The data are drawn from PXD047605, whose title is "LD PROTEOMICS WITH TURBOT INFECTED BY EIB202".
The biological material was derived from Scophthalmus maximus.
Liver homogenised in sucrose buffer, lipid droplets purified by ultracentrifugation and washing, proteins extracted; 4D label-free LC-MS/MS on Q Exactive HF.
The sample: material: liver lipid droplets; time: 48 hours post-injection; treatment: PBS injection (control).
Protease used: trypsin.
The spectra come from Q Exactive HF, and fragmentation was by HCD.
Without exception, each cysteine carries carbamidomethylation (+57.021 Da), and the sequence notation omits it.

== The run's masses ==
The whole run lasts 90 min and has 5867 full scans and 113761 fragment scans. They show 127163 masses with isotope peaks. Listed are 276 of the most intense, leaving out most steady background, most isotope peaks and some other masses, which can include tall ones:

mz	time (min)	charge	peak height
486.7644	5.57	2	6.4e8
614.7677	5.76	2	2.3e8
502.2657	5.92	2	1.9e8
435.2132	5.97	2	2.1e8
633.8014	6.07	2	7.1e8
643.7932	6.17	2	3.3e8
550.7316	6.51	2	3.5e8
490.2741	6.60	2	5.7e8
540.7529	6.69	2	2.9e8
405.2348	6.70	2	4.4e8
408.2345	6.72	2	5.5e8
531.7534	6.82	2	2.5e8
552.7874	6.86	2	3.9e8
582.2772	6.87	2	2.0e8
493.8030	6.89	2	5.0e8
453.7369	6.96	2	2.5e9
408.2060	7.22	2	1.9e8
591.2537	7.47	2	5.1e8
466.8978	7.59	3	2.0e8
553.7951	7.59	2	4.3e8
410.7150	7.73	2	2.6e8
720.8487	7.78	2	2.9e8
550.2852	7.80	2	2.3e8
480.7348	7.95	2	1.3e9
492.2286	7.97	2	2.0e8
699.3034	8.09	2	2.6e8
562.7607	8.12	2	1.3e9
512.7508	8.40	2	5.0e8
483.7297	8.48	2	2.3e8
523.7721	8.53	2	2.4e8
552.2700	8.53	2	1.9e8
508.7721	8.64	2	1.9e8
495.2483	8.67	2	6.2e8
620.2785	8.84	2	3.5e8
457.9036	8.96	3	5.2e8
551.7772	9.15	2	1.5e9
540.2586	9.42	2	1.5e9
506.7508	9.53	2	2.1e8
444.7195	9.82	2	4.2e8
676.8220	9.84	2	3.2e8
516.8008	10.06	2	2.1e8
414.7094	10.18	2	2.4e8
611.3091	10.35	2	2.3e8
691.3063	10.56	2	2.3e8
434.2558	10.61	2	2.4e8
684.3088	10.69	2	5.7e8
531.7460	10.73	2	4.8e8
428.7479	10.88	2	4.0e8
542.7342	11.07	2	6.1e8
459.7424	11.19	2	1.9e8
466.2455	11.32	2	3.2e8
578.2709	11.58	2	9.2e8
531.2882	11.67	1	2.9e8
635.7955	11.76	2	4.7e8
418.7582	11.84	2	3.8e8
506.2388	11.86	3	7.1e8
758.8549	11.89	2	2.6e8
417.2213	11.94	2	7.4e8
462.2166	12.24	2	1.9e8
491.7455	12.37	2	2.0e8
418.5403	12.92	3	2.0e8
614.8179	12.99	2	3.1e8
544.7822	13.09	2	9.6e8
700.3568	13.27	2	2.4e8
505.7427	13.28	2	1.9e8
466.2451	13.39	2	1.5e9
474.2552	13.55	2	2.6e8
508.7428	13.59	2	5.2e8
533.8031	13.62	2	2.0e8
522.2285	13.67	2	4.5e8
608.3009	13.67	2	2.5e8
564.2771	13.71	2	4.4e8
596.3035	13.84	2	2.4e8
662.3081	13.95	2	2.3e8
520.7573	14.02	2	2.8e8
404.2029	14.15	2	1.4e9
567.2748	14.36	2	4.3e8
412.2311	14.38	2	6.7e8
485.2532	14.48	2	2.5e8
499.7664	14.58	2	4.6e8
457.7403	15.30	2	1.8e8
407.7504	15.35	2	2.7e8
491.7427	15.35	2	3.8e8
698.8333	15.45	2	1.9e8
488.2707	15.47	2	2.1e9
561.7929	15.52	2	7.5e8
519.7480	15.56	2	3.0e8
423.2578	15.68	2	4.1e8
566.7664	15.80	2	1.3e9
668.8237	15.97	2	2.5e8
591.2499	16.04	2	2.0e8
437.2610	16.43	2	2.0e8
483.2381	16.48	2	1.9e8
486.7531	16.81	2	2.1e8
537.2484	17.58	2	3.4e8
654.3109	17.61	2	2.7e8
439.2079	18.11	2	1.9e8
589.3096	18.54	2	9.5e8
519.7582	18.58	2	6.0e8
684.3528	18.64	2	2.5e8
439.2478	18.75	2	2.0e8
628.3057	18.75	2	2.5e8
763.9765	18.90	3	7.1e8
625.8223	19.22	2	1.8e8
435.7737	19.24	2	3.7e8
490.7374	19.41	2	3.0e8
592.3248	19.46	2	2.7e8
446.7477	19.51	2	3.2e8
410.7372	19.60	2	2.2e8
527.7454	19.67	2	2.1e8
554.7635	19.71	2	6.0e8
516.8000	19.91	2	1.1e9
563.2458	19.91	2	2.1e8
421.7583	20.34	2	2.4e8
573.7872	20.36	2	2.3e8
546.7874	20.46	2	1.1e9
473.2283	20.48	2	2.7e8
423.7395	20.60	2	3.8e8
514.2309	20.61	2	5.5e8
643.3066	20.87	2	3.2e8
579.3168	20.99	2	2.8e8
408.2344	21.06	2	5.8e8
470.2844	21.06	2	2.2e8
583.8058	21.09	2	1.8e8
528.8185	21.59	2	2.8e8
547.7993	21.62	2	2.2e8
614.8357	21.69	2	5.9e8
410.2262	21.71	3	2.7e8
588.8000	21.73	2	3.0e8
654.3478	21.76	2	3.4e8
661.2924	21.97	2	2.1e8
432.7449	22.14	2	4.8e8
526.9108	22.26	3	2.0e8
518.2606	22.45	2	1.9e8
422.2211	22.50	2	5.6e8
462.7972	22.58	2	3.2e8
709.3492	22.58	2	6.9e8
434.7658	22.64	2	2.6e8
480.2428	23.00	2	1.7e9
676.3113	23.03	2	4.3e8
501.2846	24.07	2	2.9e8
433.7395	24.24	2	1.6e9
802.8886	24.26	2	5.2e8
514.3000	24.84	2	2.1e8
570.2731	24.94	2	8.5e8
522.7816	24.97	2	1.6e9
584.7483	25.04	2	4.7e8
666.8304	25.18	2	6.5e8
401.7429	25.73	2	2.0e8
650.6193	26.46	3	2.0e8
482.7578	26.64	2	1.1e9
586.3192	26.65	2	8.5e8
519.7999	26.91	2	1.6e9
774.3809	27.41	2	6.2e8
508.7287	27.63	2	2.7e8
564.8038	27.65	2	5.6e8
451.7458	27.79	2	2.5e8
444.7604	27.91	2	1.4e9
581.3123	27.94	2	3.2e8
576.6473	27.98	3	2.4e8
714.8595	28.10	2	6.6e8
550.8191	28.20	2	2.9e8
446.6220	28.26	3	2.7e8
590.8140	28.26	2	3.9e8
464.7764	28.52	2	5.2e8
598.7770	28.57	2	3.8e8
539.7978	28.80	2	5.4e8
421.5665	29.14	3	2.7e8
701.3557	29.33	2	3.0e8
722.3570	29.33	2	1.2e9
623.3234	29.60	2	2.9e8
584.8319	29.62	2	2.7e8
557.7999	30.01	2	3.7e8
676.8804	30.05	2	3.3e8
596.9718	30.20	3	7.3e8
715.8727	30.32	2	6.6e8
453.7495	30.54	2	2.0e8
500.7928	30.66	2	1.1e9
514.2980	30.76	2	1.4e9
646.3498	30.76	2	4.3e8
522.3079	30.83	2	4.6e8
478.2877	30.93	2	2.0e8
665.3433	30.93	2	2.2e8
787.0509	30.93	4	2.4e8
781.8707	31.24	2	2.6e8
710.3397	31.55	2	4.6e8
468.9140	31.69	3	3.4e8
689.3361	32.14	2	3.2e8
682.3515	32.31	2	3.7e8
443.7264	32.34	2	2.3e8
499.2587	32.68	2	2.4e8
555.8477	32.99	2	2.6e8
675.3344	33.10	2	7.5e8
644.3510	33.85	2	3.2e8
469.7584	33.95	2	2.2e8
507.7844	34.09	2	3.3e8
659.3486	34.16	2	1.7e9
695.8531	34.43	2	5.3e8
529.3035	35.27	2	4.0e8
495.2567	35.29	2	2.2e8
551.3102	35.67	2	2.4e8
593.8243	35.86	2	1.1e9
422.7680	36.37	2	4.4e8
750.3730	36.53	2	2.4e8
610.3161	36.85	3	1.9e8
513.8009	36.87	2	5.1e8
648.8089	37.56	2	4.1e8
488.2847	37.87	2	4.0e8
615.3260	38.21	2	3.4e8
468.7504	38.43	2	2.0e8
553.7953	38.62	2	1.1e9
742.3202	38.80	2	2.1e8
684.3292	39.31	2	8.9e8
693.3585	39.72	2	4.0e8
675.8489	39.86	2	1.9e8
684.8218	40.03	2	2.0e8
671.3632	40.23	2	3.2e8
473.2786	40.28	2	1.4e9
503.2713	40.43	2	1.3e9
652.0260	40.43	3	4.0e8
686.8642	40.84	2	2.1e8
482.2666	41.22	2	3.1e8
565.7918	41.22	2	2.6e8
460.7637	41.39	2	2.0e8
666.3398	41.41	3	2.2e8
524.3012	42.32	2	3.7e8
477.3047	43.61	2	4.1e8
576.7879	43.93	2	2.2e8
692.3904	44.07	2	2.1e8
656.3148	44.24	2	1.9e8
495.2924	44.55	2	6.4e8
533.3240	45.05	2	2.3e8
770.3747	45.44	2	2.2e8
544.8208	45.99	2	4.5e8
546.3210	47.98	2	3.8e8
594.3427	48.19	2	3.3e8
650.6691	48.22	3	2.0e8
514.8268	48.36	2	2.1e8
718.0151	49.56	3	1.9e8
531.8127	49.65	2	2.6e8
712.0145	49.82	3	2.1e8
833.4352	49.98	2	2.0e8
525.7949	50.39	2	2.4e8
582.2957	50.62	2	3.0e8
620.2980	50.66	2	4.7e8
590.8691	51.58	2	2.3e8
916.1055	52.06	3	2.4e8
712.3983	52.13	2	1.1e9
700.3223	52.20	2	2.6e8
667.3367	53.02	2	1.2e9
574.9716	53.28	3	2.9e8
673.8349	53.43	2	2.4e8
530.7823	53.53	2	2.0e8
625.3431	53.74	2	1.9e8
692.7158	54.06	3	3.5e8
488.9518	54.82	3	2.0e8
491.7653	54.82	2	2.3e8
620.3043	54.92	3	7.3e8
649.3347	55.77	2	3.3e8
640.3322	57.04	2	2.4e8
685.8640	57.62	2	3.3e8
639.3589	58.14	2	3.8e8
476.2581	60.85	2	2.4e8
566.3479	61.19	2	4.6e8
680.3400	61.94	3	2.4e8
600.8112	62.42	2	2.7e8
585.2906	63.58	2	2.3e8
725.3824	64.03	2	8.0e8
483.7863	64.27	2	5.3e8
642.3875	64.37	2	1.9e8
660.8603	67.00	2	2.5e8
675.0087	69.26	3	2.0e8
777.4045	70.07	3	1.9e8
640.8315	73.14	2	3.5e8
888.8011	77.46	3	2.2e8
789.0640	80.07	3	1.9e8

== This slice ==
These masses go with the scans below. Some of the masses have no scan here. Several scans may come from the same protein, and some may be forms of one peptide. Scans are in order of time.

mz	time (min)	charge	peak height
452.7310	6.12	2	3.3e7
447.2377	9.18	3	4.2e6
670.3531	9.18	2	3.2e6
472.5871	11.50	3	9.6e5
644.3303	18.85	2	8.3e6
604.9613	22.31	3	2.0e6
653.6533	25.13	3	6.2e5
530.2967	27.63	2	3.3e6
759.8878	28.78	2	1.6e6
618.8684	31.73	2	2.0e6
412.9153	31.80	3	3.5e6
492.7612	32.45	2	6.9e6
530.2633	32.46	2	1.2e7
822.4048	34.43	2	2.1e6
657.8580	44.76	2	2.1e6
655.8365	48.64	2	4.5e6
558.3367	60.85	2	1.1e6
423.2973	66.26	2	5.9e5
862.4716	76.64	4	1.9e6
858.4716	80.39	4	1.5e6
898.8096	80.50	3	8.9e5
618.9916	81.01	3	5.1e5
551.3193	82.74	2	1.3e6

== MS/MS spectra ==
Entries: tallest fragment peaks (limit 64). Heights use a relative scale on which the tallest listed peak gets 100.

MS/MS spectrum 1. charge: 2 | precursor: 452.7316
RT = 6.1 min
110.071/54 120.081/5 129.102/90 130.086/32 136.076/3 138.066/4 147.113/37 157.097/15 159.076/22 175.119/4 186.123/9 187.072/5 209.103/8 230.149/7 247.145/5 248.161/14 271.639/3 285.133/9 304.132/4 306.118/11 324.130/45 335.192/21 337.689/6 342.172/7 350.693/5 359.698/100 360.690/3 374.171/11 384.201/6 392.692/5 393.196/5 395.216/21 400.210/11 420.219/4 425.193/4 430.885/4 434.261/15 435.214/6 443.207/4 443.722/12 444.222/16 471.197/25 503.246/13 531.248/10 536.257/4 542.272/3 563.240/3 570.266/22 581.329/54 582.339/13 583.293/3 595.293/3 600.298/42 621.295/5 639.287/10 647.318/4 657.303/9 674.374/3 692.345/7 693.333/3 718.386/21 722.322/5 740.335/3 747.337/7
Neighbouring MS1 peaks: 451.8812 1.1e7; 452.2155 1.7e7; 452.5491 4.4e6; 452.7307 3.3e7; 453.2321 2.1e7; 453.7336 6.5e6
Peak labels: y1 +K 147.113; y2 +T 248.161; y3 +S 335.192; y4 +V 434.261; y5 +F 581.329; y6 +H 718.386; y6^2+ 359.698; y7^2+ +A 395.216; b2 +DA 187.072; b3 +H 324.130; b4 +F 471.197; b5 +V 570.266; b6 +S 657.303; y1-H2O 129.102; y1-NH3 130.086; y2-H2O 230.149; y6-H2O^2+ 350.693; b3-H2O 306.118; b6-H2O 639.287; b7-H2O 740.335; a2 159.076; a5 542.272; precursor-H2O^2+ 443.722; internal-AH 209.103; internal-FV 247.145; internal-HF 285.133; internal-HFV 384.201; immonium H 110.071; immonium F 120.081
Proposed sequence: DAHFVSTK (0.99)
Source protein: Large ribosomal subunit protein eL21 (SMAX5B_001676, A0A2U9CXM9)
Probably mixed in: GVM[Oxidation]PPGSDK, 2+, precursor 452.22. Ions: b2 157.097; b3 304.132; y5 503.246; y6 600.298; y7 747.337

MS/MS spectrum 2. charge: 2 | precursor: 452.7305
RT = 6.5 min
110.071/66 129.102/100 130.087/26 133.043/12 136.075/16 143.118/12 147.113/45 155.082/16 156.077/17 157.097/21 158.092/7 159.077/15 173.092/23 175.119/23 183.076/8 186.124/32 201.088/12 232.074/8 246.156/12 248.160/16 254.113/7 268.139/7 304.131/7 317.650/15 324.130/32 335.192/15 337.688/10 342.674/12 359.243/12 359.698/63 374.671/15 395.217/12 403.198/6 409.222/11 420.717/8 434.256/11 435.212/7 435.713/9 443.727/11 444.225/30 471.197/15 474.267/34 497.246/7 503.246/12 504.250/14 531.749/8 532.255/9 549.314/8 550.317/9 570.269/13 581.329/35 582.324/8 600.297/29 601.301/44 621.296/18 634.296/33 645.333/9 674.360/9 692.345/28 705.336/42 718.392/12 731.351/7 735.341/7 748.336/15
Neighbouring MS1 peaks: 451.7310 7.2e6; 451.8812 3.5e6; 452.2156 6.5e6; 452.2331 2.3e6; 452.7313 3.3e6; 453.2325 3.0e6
Same precursor as scan 1 and at about the same time. Shared peaks include that scan's y1, y2, y3, y4, y5, y6, y6^2+ and y7^2+.
Peak labels: y1 +K 147.113; y2 +T 248.160; y3 +S 335.192; y4 +V 434.256; y5 +F 581.329; y6 +H 718.392; y6^2+ 359.698; y7^2+ +A 395.217; b3 +DAH 324.130; b4 +F 471.197; b5 +V 570.269; y1-H2O 129.102; y1-NH3 130.087; a2 159.077; precursor-H2O^2+ 443.727; immonium H 110.071
Proposed sequence: DAHFVSTK (0.99)
Source protein: Large ribosomal subunit protein eL21 (SMAX5B_001676, A0A2U9CXM9)

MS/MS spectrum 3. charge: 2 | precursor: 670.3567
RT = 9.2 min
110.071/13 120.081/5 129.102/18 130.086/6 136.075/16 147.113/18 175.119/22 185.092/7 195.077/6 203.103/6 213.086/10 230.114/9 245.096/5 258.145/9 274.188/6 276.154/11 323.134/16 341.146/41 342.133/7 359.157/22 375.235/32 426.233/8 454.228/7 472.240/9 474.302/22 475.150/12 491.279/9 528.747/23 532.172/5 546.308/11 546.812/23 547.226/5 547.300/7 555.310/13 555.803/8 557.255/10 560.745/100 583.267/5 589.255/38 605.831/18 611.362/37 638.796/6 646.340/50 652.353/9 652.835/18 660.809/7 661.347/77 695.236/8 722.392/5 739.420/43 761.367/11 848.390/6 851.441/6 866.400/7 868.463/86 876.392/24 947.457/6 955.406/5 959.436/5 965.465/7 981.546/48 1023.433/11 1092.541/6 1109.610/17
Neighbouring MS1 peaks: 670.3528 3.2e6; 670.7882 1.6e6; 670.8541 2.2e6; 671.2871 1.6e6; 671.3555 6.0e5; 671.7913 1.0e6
Peak labels: y1 +R 175.119; y2 +V 274.188; y3 +T 375.235; y4 +V 474.302; y5 +H 611.362; y6 +Q 739.420; y7 +E 868.463; y8 +I 981.546; y8^2+ 491.279; y9 +Q 1109.610; y9^2+ 555.310; y10^2+ +T 605.831; b3 +ETQ 359.157; b4 +I 472.240; b7 +EQH 866.400; b8 +V 965.465; y6-NH3 722.392; y7-NH3 851.441; b2-H2O 213.086; b3-H2O 341.146; b3-NH3 342.133; b4-H2O 454.228; b5-H2O 583.267; b7-H2O 848.390; b8-H2O 947.457; a2 203.103; precursor-H2O^2+ 661.347; internal-TQ 230.114; immonium H 110.071
Proposed sequence: ETQIEQHVTVR (0.90)
Source protein: Vesicle-fusing ATPase (F2P81_022665, A0A6A4S5G2)
Probably mixed in: YGPM[Oxidation]DDPSSVEK, 2+, precursor 670.79. Ions: y1 147.113; y2 276.154; y6 646.340; b6 695.236; y7 761.367; y8 876.392; y9 1023.433

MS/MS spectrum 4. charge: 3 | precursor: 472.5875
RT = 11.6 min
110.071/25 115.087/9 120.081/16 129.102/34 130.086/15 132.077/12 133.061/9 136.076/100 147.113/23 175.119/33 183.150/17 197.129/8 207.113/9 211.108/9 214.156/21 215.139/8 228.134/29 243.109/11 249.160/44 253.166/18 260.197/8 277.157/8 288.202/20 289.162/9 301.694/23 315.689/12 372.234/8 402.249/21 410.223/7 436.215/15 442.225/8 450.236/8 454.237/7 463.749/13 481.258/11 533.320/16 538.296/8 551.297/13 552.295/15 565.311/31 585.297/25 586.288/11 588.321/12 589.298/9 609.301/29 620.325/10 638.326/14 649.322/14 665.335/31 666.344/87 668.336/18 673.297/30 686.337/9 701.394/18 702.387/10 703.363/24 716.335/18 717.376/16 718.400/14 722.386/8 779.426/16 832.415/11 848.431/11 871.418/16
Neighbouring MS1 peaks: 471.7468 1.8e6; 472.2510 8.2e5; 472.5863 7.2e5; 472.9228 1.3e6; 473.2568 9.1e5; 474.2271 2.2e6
Peak labels: y1 +R 175.119; y5 673.297; y7^2+ +PL 442.225; b5 533.320; b6^2+ +P 315.689; b7^2+ +L 372.234; y5-CH4SO 609.301; y6-CH4SO 722.386; y7-CH4SO^2+ 410.223; immonium H 110.071; immonium Y 136.076
Proposed sequence: KHGPIPLSTYM[Oxidation]R (0.90)
Source protein: Large ribosomal subunit protein eL21 (SMAX5B_001676, A0A2U9CXM9)
Probably mixed in: KHVDASLTYINR, 3+, precursor 472.93. Ions: y2 289.162; y3 402.249; b5 551.297; y4 565.311; b6 638.326

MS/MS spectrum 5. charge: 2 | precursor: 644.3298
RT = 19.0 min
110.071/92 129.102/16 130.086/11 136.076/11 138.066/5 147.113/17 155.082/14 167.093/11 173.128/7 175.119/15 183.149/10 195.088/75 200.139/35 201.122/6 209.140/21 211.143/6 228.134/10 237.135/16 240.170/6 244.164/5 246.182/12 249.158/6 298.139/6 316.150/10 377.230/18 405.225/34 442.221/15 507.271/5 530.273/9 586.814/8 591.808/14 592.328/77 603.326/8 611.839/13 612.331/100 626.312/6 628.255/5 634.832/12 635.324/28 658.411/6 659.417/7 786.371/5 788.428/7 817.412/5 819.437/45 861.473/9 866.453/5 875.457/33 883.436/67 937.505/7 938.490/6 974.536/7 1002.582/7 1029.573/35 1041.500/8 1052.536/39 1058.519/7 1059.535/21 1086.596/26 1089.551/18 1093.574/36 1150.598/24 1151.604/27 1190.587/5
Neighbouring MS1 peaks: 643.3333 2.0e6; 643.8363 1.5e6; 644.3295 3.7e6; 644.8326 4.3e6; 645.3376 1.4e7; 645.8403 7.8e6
Compared with scan 4, the neutral mass is about 128.10 Da lighter. Recurring here: scan 4's y1 and y7^2+. Moved by the same mass: scan 4's b5 to 405.225 (b4 here).
Peak labels: y1 +R 175.119; y7 883.436; y7^2+ 442.221; y9 +PI 1093.574; y10 +G 1150.598; b2 +HG 195.088; b4 +PI 405.225; y7-CH4SO 819.437; y9-CH4SO 1029.573; y10-CH4SO 1086.596; a2 167.093; a4 377.230; precursor-CH4SO^2+ 612.331; precursor-H2O^2+ 635.324; immonium H 110.071; immonium Y 136.076; y10 M+1 1151.604
Proposed sequence: HGPIPLSTYM[Oxidation]R (0.99)
Source protein: Large ribosomal subunit protein eL21 (SMAX5B_001676, A0A2U9CXM9)

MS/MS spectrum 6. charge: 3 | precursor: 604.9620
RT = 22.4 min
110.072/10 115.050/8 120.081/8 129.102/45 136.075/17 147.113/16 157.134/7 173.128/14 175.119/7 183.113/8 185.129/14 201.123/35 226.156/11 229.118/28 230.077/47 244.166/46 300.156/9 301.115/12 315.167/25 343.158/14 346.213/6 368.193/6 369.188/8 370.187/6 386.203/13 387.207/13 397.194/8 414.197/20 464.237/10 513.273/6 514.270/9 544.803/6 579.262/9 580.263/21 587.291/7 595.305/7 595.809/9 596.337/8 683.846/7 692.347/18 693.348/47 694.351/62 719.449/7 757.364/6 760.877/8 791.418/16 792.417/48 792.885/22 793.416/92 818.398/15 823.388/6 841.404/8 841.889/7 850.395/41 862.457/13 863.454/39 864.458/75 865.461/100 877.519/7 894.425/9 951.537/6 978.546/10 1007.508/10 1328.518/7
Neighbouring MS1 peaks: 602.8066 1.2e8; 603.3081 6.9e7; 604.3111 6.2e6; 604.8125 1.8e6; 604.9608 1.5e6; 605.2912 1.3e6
Peak labels: nothing assigned
Proposed sequence: unidentified

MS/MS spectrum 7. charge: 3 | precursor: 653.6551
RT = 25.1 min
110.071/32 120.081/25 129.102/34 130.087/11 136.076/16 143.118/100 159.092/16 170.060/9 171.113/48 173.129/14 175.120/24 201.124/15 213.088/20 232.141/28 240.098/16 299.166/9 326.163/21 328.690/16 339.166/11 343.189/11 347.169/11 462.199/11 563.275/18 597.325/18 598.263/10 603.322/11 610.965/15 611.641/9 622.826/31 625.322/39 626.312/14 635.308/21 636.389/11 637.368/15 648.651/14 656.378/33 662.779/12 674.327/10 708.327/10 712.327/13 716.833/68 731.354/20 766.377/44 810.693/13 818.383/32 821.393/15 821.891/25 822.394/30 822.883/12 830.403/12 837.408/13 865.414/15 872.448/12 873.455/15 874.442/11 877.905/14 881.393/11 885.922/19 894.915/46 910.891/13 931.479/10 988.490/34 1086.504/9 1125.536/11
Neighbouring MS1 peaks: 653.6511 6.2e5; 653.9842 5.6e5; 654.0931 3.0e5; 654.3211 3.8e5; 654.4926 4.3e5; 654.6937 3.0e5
Peak labels: y1 +R 175.120; y5 674.327; y6 +G 731.354; y7 +S 818.383; y8 +L 931.479; y9 +G 988.490; y10 +H 1125.536; y10^2+ 563.275; y12^2+ +GS 635.308; y13^2+ +Y 716.833; y14^2+ +V 766.377; y15^2+ +Q 830.403; y16^2+ +E 894.915; b2 +AV 171.113; y13-NH3^2+ 708.327; y15-H2O^2+ 821.393; y15-NH3^2+ 821.891; y16-H2O^2+ 885.922; a2 143.118; internal-LS-CO 173.129; internal-LS 201.124; immonium H 110.071; immonium Y 136.076; y15-NH3^2+ M+1 822.394
Proposed sequence: AVEQVYGSHGLSGPECLR (0.90)
Source protein: Dynactin subunit 1 (SMAX5B_012878, A0A2U9BAM2)

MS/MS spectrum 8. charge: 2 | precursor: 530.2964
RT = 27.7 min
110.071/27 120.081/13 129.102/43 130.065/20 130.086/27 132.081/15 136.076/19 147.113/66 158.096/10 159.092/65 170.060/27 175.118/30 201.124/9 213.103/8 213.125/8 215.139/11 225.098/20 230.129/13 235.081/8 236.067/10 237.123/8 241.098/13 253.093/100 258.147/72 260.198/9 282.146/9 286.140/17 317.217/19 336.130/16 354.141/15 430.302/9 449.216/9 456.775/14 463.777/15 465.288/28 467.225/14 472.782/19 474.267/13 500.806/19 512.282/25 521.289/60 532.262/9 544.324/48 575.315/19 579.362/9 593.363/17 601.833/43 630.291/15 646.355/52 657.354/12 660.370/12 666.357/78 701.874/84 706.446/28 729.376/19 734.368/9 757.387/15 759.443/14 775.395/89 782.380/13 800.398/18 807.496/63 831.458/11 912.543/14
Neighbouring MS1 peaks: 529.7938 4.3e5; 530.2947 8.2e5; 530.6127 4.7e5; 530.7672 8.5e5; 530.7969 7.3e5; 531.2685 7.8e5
Peak labels: y1 +K 147.113; y2 +I 260.198; y3 +G 317.217; y4 +I 430.302; y5 +Y 593.363; y6 +L 706.446; y7 +T 807.496; y8^2+ +H 472.782; b2 +DH 253.093; b3 +T 354.141; b4 +L 467.225; b5 +Y 630.291; b7 +IG 800.398; y1-H2O 129.102; y1-NH3 130.086; y8-H2O^2+ 463.777; b2-H2O 235.081; b3-H2O 336.130; b4-H2O 449.216; b7-H2O 782.380; a2 225.098; precursor-H2O^2+ 521.289; immonium H 110.071; immonium Y 136.076
Proposed sequence: DHTLYIGIK (0.99)
Source protein: Vesicle-fusing ATPase (F2P81_022665, A0A6A4S5G2)

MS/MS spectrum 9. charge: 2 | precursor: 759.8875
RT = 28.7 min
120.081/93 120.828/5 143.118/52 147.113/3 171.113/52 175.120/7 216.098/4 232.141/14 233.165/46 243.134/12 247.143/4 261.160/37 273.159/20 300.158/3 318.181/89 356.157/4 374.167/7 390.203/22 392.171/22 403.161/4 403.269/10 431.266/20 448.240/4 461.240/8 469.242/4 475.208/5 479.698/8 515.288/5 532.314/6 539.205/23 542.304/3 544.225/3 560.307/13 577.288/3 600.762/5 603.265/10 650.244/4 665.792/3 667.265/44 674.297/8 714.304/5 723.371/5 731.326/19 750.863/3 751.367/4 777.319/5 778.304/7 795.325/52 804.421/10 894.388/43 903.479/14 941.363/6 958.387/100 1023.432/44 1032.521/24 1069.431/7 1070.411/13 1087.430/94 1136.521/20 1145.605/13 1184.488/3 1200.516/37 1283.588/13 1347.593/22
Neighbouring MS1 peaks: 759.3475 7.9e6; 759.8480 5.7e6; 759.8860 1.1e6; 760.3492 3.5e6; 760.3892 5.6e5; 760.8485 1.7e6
Peak labels: y1 +K 147.113; y4 +TAE 448.240; y5 +E 577.288; y8 +VNI 903.479; y9 +E 1032.521; y10 +L 1145.605; b4 374.167; b4-H2O 356.157; b5-H2O 469.242; precursor-NH3^2+ 751.367
Proposed sequence: ASNTLEVNIETAEK (0.90)
Source protein: Vesicle-fusing ATPase (F2P81_022665, A0A6A4S5G2)
Probably mixed in: AVFLEYQQM[Oxidation]CGR, 2+, precursor 759.35. Ions: b2 171.113; y1 175.120; y2 232.141; b3 318.181; y3 392.171; b4 431.266; y4 539.205; b5 560.307; y5 667.265; b6 723.371; y6 795.325; y7 958.387; y8 1087.430; y9 1200.516

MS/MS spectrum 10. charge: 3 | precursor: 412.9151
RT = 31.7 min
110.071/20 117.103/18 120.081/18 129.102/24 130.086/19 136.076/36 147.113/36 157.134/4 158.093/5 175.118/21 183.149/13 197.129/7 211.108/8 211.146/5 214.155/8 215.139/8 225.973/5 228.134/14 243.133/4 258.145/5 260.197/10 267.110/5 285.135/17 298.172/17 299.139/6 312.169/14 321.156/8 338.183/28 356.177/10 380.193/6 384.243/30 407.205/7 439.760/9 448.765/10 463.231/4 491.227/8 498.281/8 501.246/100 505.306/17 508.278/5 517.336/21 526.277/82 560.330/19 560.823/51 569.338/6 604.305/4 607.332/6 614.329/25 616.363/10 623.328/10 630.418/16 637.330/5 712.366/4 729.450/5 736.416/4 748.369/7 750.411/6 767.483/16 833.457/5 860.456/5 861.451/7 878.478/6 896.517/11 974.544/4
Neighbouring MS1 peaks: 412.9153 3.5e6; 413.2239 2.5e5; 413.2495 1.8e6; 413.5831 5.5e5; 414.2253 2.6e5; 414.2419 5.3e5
Peak labels: y1 +K 147.113; y2 +I 260.197; y5 +SGL 517.336; y6 +I 630.418; y7 +H 767.483; y7^2+ 384.243; y8 +E 896.517; y8^2+ 448.765; y9^2+ +I 505.306; y10^2+ +Q 569.338; b2 +VQ 228.134; y1-H2O 129.102; y1-NH3 130.086; y8-H2O^2+ 439.760; y10-H2O^2+ 560.330; y10-NH3^2+ 560.823; b2-NH3 211.108; internal-ISG 258.145; internal-HIS 338.183; internal-IEH 380.193; immonium H 110.071
Proposed sequence: VQIEHISGLIK (0.99)
Source protein: Vesicle-fusing ATPase (F2P81_022665, A0A6A4S5G2)

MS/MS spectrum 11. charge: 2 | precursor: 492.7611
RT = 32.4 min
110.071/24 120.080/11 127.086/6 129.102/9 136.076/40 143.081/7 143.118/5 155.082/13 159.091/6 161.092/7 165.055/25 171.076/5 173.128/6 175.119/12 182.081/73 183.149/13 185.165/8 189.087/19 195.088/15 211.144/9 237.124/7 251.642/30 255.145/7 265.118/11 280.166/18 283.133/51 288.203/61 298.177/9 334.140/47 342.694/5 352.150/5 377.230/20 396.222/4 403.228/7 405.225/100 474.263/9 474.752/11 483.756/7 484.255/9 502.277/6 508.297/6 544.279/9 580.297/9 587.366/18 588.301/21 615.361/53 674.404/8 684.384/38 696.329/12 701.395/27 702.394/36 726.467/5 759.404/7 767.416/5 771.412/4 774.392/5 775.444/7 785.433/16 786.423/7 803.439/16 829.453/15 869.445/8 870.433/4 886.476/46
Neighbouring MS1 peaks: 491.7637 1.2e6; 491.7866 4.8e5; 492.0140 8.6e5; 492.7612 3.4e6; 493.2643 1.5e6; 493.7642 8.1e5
Relative to scan 5, the neutral mass is about 303.14 Da lighter. Shared peaks include scan 5's b2 and b4. Moved by the same mass: scan 5's y7 to 580.297 (y5 here).
Peak labels: y1 +Y 182.081; y2 +T 283.133; y5 +PLS 580.297; b2 +HG 195.088; b4 +PI 405.225; b5 +P 502.277; b5^2+ 251.642; b6 +L 615.361; b7 +S 702.394; b8 +T 803.439; y2-H2O 265.118; y3-H2O 352.150; y8-H2O 829.453; b7-H2O 684.384; b7-H2O^2+ 342.694; b8-H2O 785.433; a4 377.230; a6 587.366; a8 775.444; precursor-H2O^2+ 483.756; internal-GP-CO 127.086; internal-GP 155.082; internal-ST-CO 161.092; internal-ST-H2O 171.076; internal-PI-CO 183.149; internal-ST 189.087; internal-PI 211.144; internal-PLS-H2O 280.166; internal-PLS 298.177; immonium H 110.071; immonium Y 136.076
Proposed sequence: HGPIPLSTY (0.99)
Source protein: Large ribosomal subunit protein eL21 (SMAX5B_001676, A0A2U9CXM9)

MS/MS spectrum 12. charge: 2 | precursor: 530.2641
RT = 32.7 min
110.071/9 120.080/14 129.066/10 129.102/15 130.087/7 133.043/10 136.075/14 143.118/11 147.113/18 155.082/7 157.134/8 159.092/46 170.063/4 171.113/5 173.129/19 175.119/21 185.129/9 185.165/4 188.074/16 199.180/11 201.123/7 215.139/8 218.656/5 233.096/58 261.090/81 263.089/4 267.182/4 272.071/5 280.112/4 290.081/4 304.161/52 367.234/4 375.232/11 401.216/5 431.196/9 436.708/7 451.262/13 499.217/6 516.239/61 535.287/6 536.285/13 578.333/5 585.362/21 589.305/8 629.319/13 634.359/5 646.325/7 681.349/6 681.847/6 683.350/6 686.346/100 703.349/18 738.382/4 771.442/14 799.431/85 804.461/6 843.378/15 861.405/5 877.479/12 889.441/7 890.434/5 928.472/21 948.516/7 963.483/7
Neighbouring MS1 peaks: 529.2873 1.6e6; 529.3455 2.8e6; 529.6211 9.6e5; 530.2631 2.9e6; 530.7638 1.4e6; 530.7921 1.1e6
Peak labels: y1 +R 175.119; y2 +E 304.161; y4 +PD 516.239; y5 +L 629.319; y6 +G 686.346; y7 +I 799.431; y8 +E 928.472; b2 +ME 261.090; b4 +IG 431.196; y4-NH3 499.217; a2 233.096; internal-IG-CO 143.118; internal-IG 171.113
Proposed sequence: MEIGLPDER (0.90)
Source protein: Vesicle-fusing ATPase (F2P81_022665, A0A6A4S5G2)

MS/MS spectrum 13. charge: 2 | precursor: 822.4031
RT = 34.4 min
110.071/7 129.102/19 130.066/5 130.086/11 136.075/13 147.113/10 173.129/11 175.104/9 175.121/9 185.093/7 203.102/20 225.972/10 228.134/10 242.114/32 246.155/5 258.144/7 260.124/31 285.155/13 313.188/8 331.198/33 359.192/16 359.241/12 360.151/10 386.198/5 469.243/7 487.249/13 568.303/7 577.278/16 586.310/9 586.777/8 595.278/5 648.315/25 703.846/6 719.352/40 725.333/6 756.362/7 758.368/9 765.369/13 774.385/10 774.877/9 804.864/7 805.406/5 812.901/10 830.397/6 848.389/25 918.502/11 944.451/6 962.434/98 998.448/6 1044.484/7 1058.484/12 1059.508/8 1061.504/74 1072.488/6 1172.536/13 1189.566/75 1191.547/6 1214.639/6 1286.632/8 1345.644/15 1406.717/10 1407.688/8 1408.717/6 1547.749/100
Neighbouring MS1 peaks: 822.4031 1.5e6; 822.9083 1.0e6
Peak labels: nothing assigned
Proposed sequence: none found

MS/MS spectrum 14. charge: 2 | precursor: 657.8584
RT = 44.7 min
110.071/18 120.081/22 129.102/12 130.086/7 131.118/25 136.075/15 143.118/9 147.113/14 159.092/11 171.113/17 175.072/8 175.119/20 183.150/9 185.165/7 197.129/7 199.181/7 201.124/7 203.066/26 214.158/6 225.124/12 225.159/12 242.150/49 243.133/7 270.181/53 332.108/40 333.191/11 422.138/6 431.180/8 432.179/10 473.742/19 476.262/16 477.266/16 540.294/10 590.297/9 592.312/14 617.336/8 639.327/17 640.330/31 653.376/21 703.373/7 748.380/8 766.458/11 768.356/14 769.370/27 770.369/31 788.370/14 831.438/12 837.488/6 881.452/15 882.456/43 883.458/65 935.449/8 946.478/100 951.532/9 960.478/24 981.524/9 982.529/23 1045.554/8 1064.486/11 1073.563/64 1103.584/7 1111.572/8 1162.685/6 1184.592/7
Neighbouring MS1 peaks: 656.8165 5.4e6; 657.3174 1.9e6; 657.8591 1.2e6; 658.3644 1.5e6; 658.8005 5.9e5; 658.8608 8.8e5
Peak labels: y1 +K 147.113; y2 +W 333.191; y4 +QE 590.297; y5 +L 703.373; y6 +Q 831.438; y7 +E 960.478; y8 +L 1073.563; b2 +IQ 242.150; b8 982.529; y1-H2O 129.102; y1-NH3 130.086; y9-NH3 1184.592; y9-H2O^2+ 592.312; b2-NH3 225.124; a2 214.158; immonium W 159.092
Proposed sequence: IQLEQLQEWK (0.99)
Source protein: Dynactin subunit 1 (SMAX5B_012878, A0A2U9BAM2)
Probably mixed in: SDEVLEYGPFR, 2+, precursor 656.31. Ions: y1 175.119; b2 203.066; b3 332.108; b4 431.180; y4 476.262; y5 639.327; y7 881.452

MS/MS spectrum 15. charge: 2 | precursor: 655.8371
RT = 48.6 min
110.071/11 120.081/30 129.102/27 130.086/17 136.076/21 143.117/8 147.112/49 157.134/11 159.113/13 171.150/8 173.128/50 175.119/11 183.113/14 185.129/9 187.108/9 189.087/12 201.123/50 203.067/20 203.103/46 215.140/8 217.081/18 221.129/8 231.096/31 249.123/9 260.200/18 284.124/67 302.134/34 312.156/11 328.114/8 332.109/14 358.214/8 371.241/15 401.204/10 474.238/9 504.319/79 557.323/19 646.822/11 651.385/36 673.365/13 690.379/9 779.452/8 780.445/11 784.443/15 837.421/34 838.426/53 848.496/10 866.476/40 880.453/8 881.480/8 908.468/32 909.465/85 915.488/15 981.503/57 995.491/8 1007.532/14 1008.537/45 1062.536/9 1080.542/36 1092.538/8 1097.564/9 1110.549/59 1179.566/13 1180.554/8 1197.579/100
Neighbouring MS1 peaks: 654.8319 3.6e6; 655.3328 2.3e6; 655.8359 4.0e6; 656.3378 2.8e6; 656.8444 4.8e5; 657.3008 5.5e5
Peak labels: y1 +K 147.112; y2 +I 260.200; y4 +PF 504.319; y5 +F 651.385; y6 +Q 779.452; y7 +S 866.476; y8 +D 981.503; y9 +E 1110.549; y10 +S 1197.579; b2 +IS 201.123; y1-H2O 129.102; y1-NH3 130.086; y9-H2O 1092.538; y10-H2O 1179.566; y10-NH3 1180.554; b2-H2O 183.113; b3-H2O 312.156; a2 173.128; precursor-H2O^2+ 646.822; internal-SE-CO 189.087; internal-DS 203.067; internal-SE 217.081; internal-SED 332.109; internal-PFI 358.214; immonium F 120.081
Proposed sequence: ISEDSQFPFIK (0.99)
Source protein: Vesicle-fusing ATPase (F2P81_022665, A0A6A4S5G2)

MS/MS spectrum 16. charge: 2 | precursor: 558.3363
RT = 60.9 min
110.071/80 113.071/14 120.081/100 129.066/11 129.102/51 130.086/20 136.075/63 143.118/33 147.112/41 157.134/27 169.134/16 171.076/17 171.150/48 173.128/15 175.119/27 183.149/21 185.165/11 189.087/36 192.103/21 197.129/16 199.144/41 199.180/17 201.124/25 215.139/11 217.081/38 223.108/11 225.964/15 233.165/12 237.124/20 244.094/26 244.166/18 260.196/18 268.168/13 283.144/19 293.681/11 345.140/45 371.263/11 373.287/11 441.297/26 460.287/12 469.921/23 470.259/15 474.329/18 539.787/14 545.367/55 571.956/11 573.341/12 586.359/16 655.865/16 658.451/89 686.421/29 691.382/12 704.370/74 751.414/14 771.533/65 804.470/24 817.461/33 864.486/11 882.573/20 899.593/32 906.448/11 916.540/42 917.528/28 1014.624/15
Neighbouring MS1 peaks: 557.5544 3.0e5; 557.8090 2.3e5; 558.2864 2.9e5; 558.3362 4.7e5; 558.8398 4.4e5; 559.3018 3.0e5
Peak labels: y1 +K 147.112; y2 +L 260.196; y3 +L 373.287; y4 +T 474.329; y5 +A 545.367; y6 +L 658.451; y7 +L 771.533; y8 +Q 899.593; y9 +D 1014.624; b2 +TD 217.081; b3 +Q 345.140; y1-H2O 129.102; y1-NH3 130.086; y8-NH3 882.573; y8-H2O^2+ 441.297; a2 189.087; internal-DQLL 470.259
Proposed sequence: TDQLLATLLK (0.99)
Source protein: Dynactin subunit 1 (SMAX5B_012878, A0A2U9BAM2)

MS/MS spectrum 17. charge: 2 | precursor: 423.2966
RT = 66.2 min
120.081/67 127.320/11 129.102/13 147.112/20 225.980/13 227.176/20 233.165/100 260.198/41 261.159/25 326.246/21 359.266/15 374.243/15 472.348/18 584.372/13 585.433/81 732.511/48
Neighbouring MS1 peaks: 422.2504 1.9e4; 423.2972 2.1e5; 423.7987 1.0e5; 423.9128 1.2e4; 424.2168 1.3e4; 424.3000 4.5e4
Peak labels: y1 +K 147.112; y2 +I 260.198; y3 +V 359.266; y4 +L 472.348; y5 +L 585.433; y6 +F 732.511; b2 +LF 261.159; b3 +L 374.243; y1-H2O 129.102; a2 233.165; internal-LL 227.176; internal-LLV 326.246; immonium F 120.081
Proposed sequence: LFLLVIK (0.95)
Source protein: Vesicle-fusing ATPase (F2P81_022665, A0A6A4S5G2)

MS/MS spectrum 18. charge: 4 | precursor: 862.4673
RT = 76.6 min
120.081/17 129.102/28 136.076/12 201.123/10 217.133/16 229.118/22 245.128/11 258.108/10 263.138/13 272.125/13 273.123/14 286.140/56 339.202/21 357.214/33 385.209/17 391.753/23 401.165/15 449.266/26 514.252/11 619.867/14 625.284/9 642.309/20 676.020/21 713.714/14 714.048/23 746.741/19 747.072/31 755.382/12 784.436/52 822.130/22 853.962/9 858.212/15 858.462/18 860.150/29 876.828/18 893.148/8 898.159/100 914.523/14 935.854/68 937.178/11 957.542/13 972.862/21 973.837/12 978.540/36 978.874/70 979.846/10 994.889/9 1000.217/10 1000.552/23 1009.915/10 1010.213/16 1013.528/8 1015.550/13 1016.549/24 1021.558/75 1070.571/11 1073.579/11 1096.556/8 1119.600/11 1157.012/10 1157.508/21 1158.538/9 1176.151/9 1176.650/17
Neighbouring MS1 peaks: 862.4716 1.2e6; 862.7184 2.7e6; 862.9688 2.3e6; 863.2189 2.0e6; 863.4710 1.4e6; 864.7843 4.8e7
Peak labels: y7^2+ 391.753; y8^2+ +D 449.266; y11^2+ +LID 619.867; y18^2+ 1013.528; y18^3+ 676.020; y19^3+ +I 713.714; y20^2+ +V 1119.600; y20^3+ 746.741; y21^2+ +L 1176.151; y21^3+ 784.436; y22^3+ +I 822.130; y23^3+ +N 860.150; y24^3+ +N 898.159; y25^3+ +L 935.854; y26^3+ +Q 978.540; y27^3+ +E 1021.558; y29^3+ +GV 1073.579; b2 +ID 229.118; b3 +G 286.140; b4 +V 385.209; b5 +E 514.252; b6 +Q 642.309; b10 1096.556; b6-NH3 625.284; a2 201.123; a4 357.214; precursor-NH3^4+ 858.212; internal-EQ 258.108; internal-DGV 272.125; internal-DGVE 401.165; y19^3+ M+1 714.048; y20^3+ M+1 747.072; precursor-NH3^4+ M+1 858.462; y26^3+ M+1 978.874; y21^2+ M+1 1176.650
Proposed sequence: IDGVEQLNNILVIGM[Oxidation]TNRPDLIDDALLRPGR (0.99)
Source protein: Vesicle-fusing ATPase (F2P81_022665, A0A6A4S5G2)

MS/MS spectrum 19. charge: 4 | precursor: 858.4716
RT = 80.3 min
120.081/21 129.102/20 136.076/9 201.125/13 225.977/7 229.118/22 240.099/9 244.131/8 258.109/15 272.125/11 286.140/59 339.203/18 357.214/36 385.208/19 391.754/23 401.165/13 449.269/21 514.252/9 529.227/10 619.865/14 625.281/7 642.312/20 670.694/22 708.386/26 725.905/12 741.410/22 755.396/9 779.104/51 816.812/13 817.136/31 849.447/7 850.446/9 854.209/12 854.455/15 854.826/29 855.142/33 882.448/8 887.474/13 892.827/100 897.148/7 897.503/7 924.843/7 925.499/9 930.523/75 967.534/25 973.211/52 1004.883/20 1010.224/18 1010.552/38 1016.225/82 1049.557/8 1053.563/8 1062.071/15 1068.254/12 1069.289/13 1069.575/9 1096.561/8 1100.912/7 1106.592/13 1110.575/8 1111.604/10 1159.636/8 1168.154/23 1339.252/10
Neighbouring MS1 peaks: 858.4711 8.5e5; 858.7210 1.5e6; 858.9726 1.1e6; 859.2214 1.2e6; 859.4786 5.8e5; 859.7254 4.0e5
Relative to scan 18, the neutral mass is about 15.98 Da lighter. Recurring here: that scan's b3, b4, b5, b6, b10, y7^2+, y8^2+ and y11^2+. Shifted by that mass, divided by the ion's charge: that scan's y18^3+ to 670.694, y19^3+ to 708.386, y20^2+ to 1111.604, y20^3+ to 741.410, y21^2+ to 1168.154.
Peak labels: y7^2+ 391.754; y8^2+ +D 449.269; y11^2+ +LID 619.865; y13^2+ +PD 725.905; y18^3+ 670.694; y19^2+ +I 1062.071; y19^3+ 708.386; y20^2+ +V 1111.604; y20^3+ 741.410; y21^2+ +L 1168.154; y21^3+ 779.104; y24^3+ +NNI 892.827; y25^3+ +L 930.523; y26^3+ +Q 973.211; y27^3+ +E 1016.225; y29^3+ +GV 1068.254; y30^3+ +D 1106.592; b2 +ID 229.118; b3 +G 286.140; b4 +V 385.208; b5 +E 514.252; b6 +Q 642.312; b7 +L 755.396; b10 +NNI 1096.561; y19-NH3^2+ 1053.563; y21-NH3^2+ 1159.636; b6-NH3 625.281; a2 201.125; a4 357.214; precursor-NH3^4+ 854.209; internal-EQ-H2O 240.099; internal-EQ 258.109; internal-DGV 272.125; internal-DGVE 401.165; precursor-NH3^4+ M+1 854.455
Proposed sequence: IDGVEQLNNILVIGMTNRPDLIDDALLRPGR (0.99)
Source protein: Vesicle-fusing ATPase (F2P81_022665, A0A6A4S5G2)

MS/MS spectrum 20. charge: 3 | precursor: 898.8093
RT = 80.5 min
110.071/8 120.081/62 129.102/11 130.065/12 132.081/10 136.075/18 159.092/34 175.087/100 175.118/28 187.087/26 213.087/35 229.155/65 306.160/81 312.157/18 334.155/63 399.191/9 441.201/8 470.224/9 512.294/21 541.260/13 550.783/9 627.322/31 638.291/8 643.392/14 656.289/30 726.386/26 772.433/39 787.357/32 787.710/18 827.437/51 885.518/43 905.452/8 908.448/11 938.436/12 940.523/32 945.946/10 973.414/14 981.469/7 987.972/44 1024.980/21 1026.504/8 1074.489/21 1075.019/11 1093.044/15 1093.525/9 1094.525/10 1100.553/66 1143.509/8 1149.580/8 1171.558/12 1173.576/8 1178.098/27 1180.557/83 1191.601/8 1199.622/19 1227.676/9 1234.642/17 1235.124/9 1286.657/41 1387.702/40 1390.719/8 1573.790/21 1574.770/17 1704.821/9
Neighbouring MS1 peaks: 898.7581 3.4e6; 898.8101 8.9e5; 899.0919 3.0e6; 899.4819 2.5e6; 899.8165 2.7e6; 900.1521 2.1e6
Peak labels: y1 +R 175.118; y5 643.392; y6 +E 772.433; y7 +L 885.518; y10 +DNL 1227.676; y11 +Y 1390.719; b4 441.201; b11 1191.601; b16^2+ 905.452; b18^2+ +LE 1026.504; b11-H2O 1173.576; b12-H2O 1286.657; immonium H 110.071; immonium Y 136.075
Proposed sequence: DDPIINTHLATLYDNLLEQNLIR (0.90)
Source protein: Vesicle-fusing ATPase (F2P81_022665, A0A6A4S5G2)
Probably mixed in: FWPDVSAADMWTSVCLTVDTVHR, 3+, precursor 898.42. Ions: b2 334.155; y4 512.294; y5 627.322; y6 726.386; y7 827.437; y8 940.523; y9 1100.553; y10 1199.622; y12 1387.702; y13 1573.790; y14 1704.821

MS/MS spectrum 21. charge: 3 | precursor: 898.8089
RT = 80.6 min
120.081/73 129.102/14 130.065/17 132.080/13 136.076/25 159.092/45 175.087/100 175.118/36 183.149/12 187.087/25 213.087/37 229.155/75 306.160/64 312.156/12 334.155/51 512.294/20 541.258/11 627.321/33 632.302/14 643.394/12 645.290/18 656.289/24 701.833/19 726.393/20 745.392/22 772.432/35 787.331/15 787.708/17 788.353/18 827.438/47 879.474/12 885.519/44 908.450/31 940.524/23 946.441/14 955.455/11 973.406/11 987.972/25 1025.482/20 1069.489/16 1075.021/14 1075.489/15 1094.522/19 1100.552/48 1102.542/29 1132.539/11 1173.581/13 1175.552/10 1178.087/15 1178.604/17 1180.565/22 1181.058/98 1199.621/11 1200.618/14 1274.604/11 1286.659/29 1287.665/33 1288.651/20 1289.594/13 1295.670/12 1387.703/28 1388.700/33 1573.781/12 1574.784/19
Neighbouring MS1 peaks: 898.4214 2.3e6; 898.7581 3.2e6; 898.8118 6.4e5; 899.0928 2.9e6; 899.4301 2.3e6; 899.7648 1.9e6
Same precursor as scan 20 and at about the same time. The peaks in common include that scan's y1, y5, y6 and y7.
Peak labels: y1 +R 175.118; y5 643.394; y6 +E 772.432; y7 +L 885.519; b11-H2O 1173.581; b12-H2O 1286.659; b12-NH3 1287.665; immonium Y 136.076
Proposed sequence: DDPIINTHLATLYDNLLEQNLIR (0.60)
Source protein: Vesicle-fusing ATPase (F2P81_022665, A0A6A4S5G2), if the peptide is right
Probably mixed in: FWPDVSAADMWTSVCLTVDTVHR, 3+, precursor 898.42. Ions: b2 334.155; y4 512.294; y5 627.321; y6 726.393; y7 827.438; y8 940.524; y9 1100.552; y10 1199.621; y12 1387.703; y13 1573.781

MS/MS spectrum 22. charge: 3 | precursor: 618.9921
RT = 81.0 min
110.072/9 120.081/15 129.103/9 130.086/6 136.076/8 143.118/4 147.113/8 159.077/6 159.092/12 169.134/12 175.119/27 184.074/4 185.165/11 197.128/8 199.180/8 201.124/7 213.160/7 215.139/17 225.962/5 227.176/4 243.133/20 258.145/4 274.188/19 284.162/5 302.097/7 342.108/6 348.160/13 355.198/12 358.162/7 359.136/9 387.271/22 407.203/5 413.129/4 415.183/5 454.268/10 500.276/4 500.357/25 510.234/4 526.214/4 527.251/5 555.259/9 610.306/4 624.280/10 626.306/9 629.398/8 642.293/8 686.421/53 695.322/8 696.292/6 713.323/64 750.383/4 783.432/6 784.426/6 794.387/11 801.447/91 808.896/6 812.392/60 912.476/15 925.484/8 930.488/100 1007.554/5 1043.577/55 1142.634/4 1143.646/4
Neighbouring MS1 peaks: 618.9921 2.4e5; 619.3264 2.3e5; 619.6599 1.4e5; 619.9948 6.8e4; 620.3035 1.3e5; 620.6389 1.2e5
Peak labels: y1 +R 175.119; y2 +V 274.188; y3 +L 387.271; y4 +L 500.357; y5 +E 629.398; y6 +G 686.421; y7 +D 801.447; y8 +E 930.488; y9 +L 1043.577; y10 +V 1142.634; b3 +WGD 359.136; b5 +PV 555.259; b6 +S 642.293; b7 +A 713.323; b8 +V 812.392; b9 +L 925.484; y7-H2O 783.432; y7-NH3 784.426; y8-H2O 912.476; b6-H2O 624.280; b7-H2O 695.322; b8-H2O 794.387; internal-SA 159.077; internal-PV-CO 169.134; internal-VL-CO 185.165; internal-PV 197.128; internal-LL-CO 199.180; internal-VL 213.160; internal-LE-CO 215.139; internal-LL 227.176; internal-LE 243.133; internal-VSA 258.145; internal-PVS 284.162; internal-EDG 302.097; internal-PVSA 355.198; internal-LED 358.162; internal-LEDG 415.183; internal-PVSAV 454.268; immonium W 159.092; y10 M+1 1143.646
Proposed sequence: WGDPVSAVLEDGELLVR (0.99)
Source protein: Vesicle-fusing ATPase (F2P81_022665, A0A6A4S5G2)

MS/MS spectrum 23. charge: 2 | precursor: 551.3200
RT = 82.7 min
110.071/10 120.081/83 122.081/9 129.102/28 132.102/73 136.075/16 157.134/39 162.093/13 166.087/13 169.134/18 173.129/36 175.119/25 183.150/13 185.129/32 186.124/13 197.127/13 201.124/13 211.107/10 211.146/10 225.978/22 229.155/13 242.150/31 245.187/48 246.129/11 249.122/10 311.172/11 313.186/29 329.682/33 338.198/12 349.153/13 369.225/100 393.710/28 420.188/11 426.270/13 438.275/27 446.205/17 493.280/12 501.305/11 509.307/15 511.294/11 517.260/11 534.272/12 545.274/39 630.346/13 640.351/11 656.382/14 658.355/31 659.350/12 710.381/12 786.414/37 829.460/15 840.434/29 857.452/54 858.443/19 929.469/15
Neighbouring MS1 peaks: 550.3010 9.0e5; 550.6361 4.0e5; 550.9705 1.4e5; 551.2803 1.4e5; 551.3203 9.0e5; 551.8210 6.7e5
Peak labels: y1 +L 132.102; y2 +L 245.187; b3 +FSN 349.153; b4 +P 446.205; b5 +V 545.274; b6 +L 658.355; b7 +Q 786.414; b8 +A 857.452; y4-H2O 426.270; b6-H2O 640.351; b8-NH3 840.434; a8 829.460; internal-NPV 311.172; internal-LQA 313.186; internal-PVLQA 509.307; immonium F 120.081
Proposed sequence: FSNPVLQALL (0.99)
Source protein: Vesicle-fusing ATPase (F2P81_022665, A0A6A4S5G2)

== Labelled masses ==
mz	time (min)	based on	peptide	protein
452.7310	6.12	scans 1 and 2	DAHFVSTK	Large ribosomal subunit protein eL21 (A0A2U9CXM9)
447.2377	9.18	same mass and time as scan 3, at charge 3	ETQIEQHVTVR	Vesicle-fusing ATPase (A0A6A4S5G2)
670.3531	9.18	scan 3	ETQIEQHVTVR	Vesicle-fusing ATPase (A0A6A4S5G2)
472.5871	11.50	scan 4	KHGPIPLSTYM[Oxidation]R	Large ribosomal subunit protein eL21 (A0A2U9CXM9)
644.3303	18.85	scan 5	HGPIPLSTYM[Oxidation]R	Large ribosomal subunit protein eL21 (A0A2U9CXM9)
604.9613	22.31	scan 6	unknown	-
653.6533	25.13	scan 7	AVEQVYGSHGLSGPECLR	Dynactin subunit 1 (A0A2U9BAM2)
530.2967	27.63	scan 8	DHTLYIGIK	Vesicle-fusing ATPase (A0A6A4S5G2)
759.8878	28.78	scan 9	ASNTLEVNIETAEK	Vesicle-fusing ATPase (A0A6A4S5G2)
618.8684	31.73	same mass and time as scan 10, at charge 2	VQIEHISGLIK	Vesicle-fusing ATPase (A0A6A4S5G2)
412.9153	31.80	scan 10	VQIEHISGLIK	Vesicle-fusing ATPase (A0A6A4S5G2)
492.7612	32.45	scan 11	HGPIPLSTY	Large ribosomal subunit protein eL21 (A0A2U9CXM9)
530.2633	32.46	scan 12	MEIGLPDER	Vesicle-fusing ATPase (A0A6A4S5G2)
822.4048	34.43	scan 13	unknown	-
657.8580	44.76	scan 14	IQLEQLQEWK	Dynactin subunit 1 (A0A2U9BAM2)
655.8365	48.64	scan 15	ISEDSQFPFIK	Vesicle-fusing ATPase (A0A6A4S5G2)
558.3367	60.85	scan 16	TDQLLATLLK	Dynactin subunit 1 (A0A2U9BAM2)
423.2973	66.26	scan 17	LFLLVIK	Vesicle-fusing ATPase (A0A6A4S5G2)
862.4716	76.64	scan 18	IDGVEQLNNILVIGM[Oxidation]TNRPDLIDDALLRPGR	Vesicle-fusing ATPase (A0A6A4S5G2)
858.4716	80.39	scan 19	IDGVEQLNNILVIGMTNRPDLIDDALLRPGR	Vesicle-fusing ATPase (A0A6A4S5G2)
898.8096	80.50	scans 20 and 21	DDPIINTHLATLYDNLLEQNLIR	Vesicle-fusing ATPase (A0A6A4S5G2)
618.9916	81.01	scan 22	WGDPVSAVLEDGELLVR	Vesicle-fusing ATPase (A0A6A4S5G2)
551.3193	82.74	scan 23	FSNPVLQALL	Vesicle-fusing ATPase (A0A6A4S5G2)

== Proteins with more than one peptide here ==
- Scans 1, 2, 4, 5 and 11: 4 peptides of Large ribosomal subunit protein eL21 (SMAX5B_001676, A0A2U9CXM9). These scans cover residues 21-32 and 137-144 of its 160 residues.
- Scans 3, 8, 9, 10, 12, 15, 17, 18, 19, 20, 22 and 23: 11 peptides of Vesicle-fusing ATPase (F2P81_022665, A0A6A4S5G2). These scans cover residues 315-337, 345-355, 446-456, 561-567, 716-746, 751-759, 817-830, 868-884, 914-924, 976-985 and 1058-1066 of its 1105 residues. Scan 21 may belong here too.
- Scans 7, 14 and 16: 3 peptides of Dynactin subunit 1 (SMAX5B_012878, A0A2U9BAM2). These scans cover residues 262-271, 882-899 and 1156-1165 of its 1280 residues.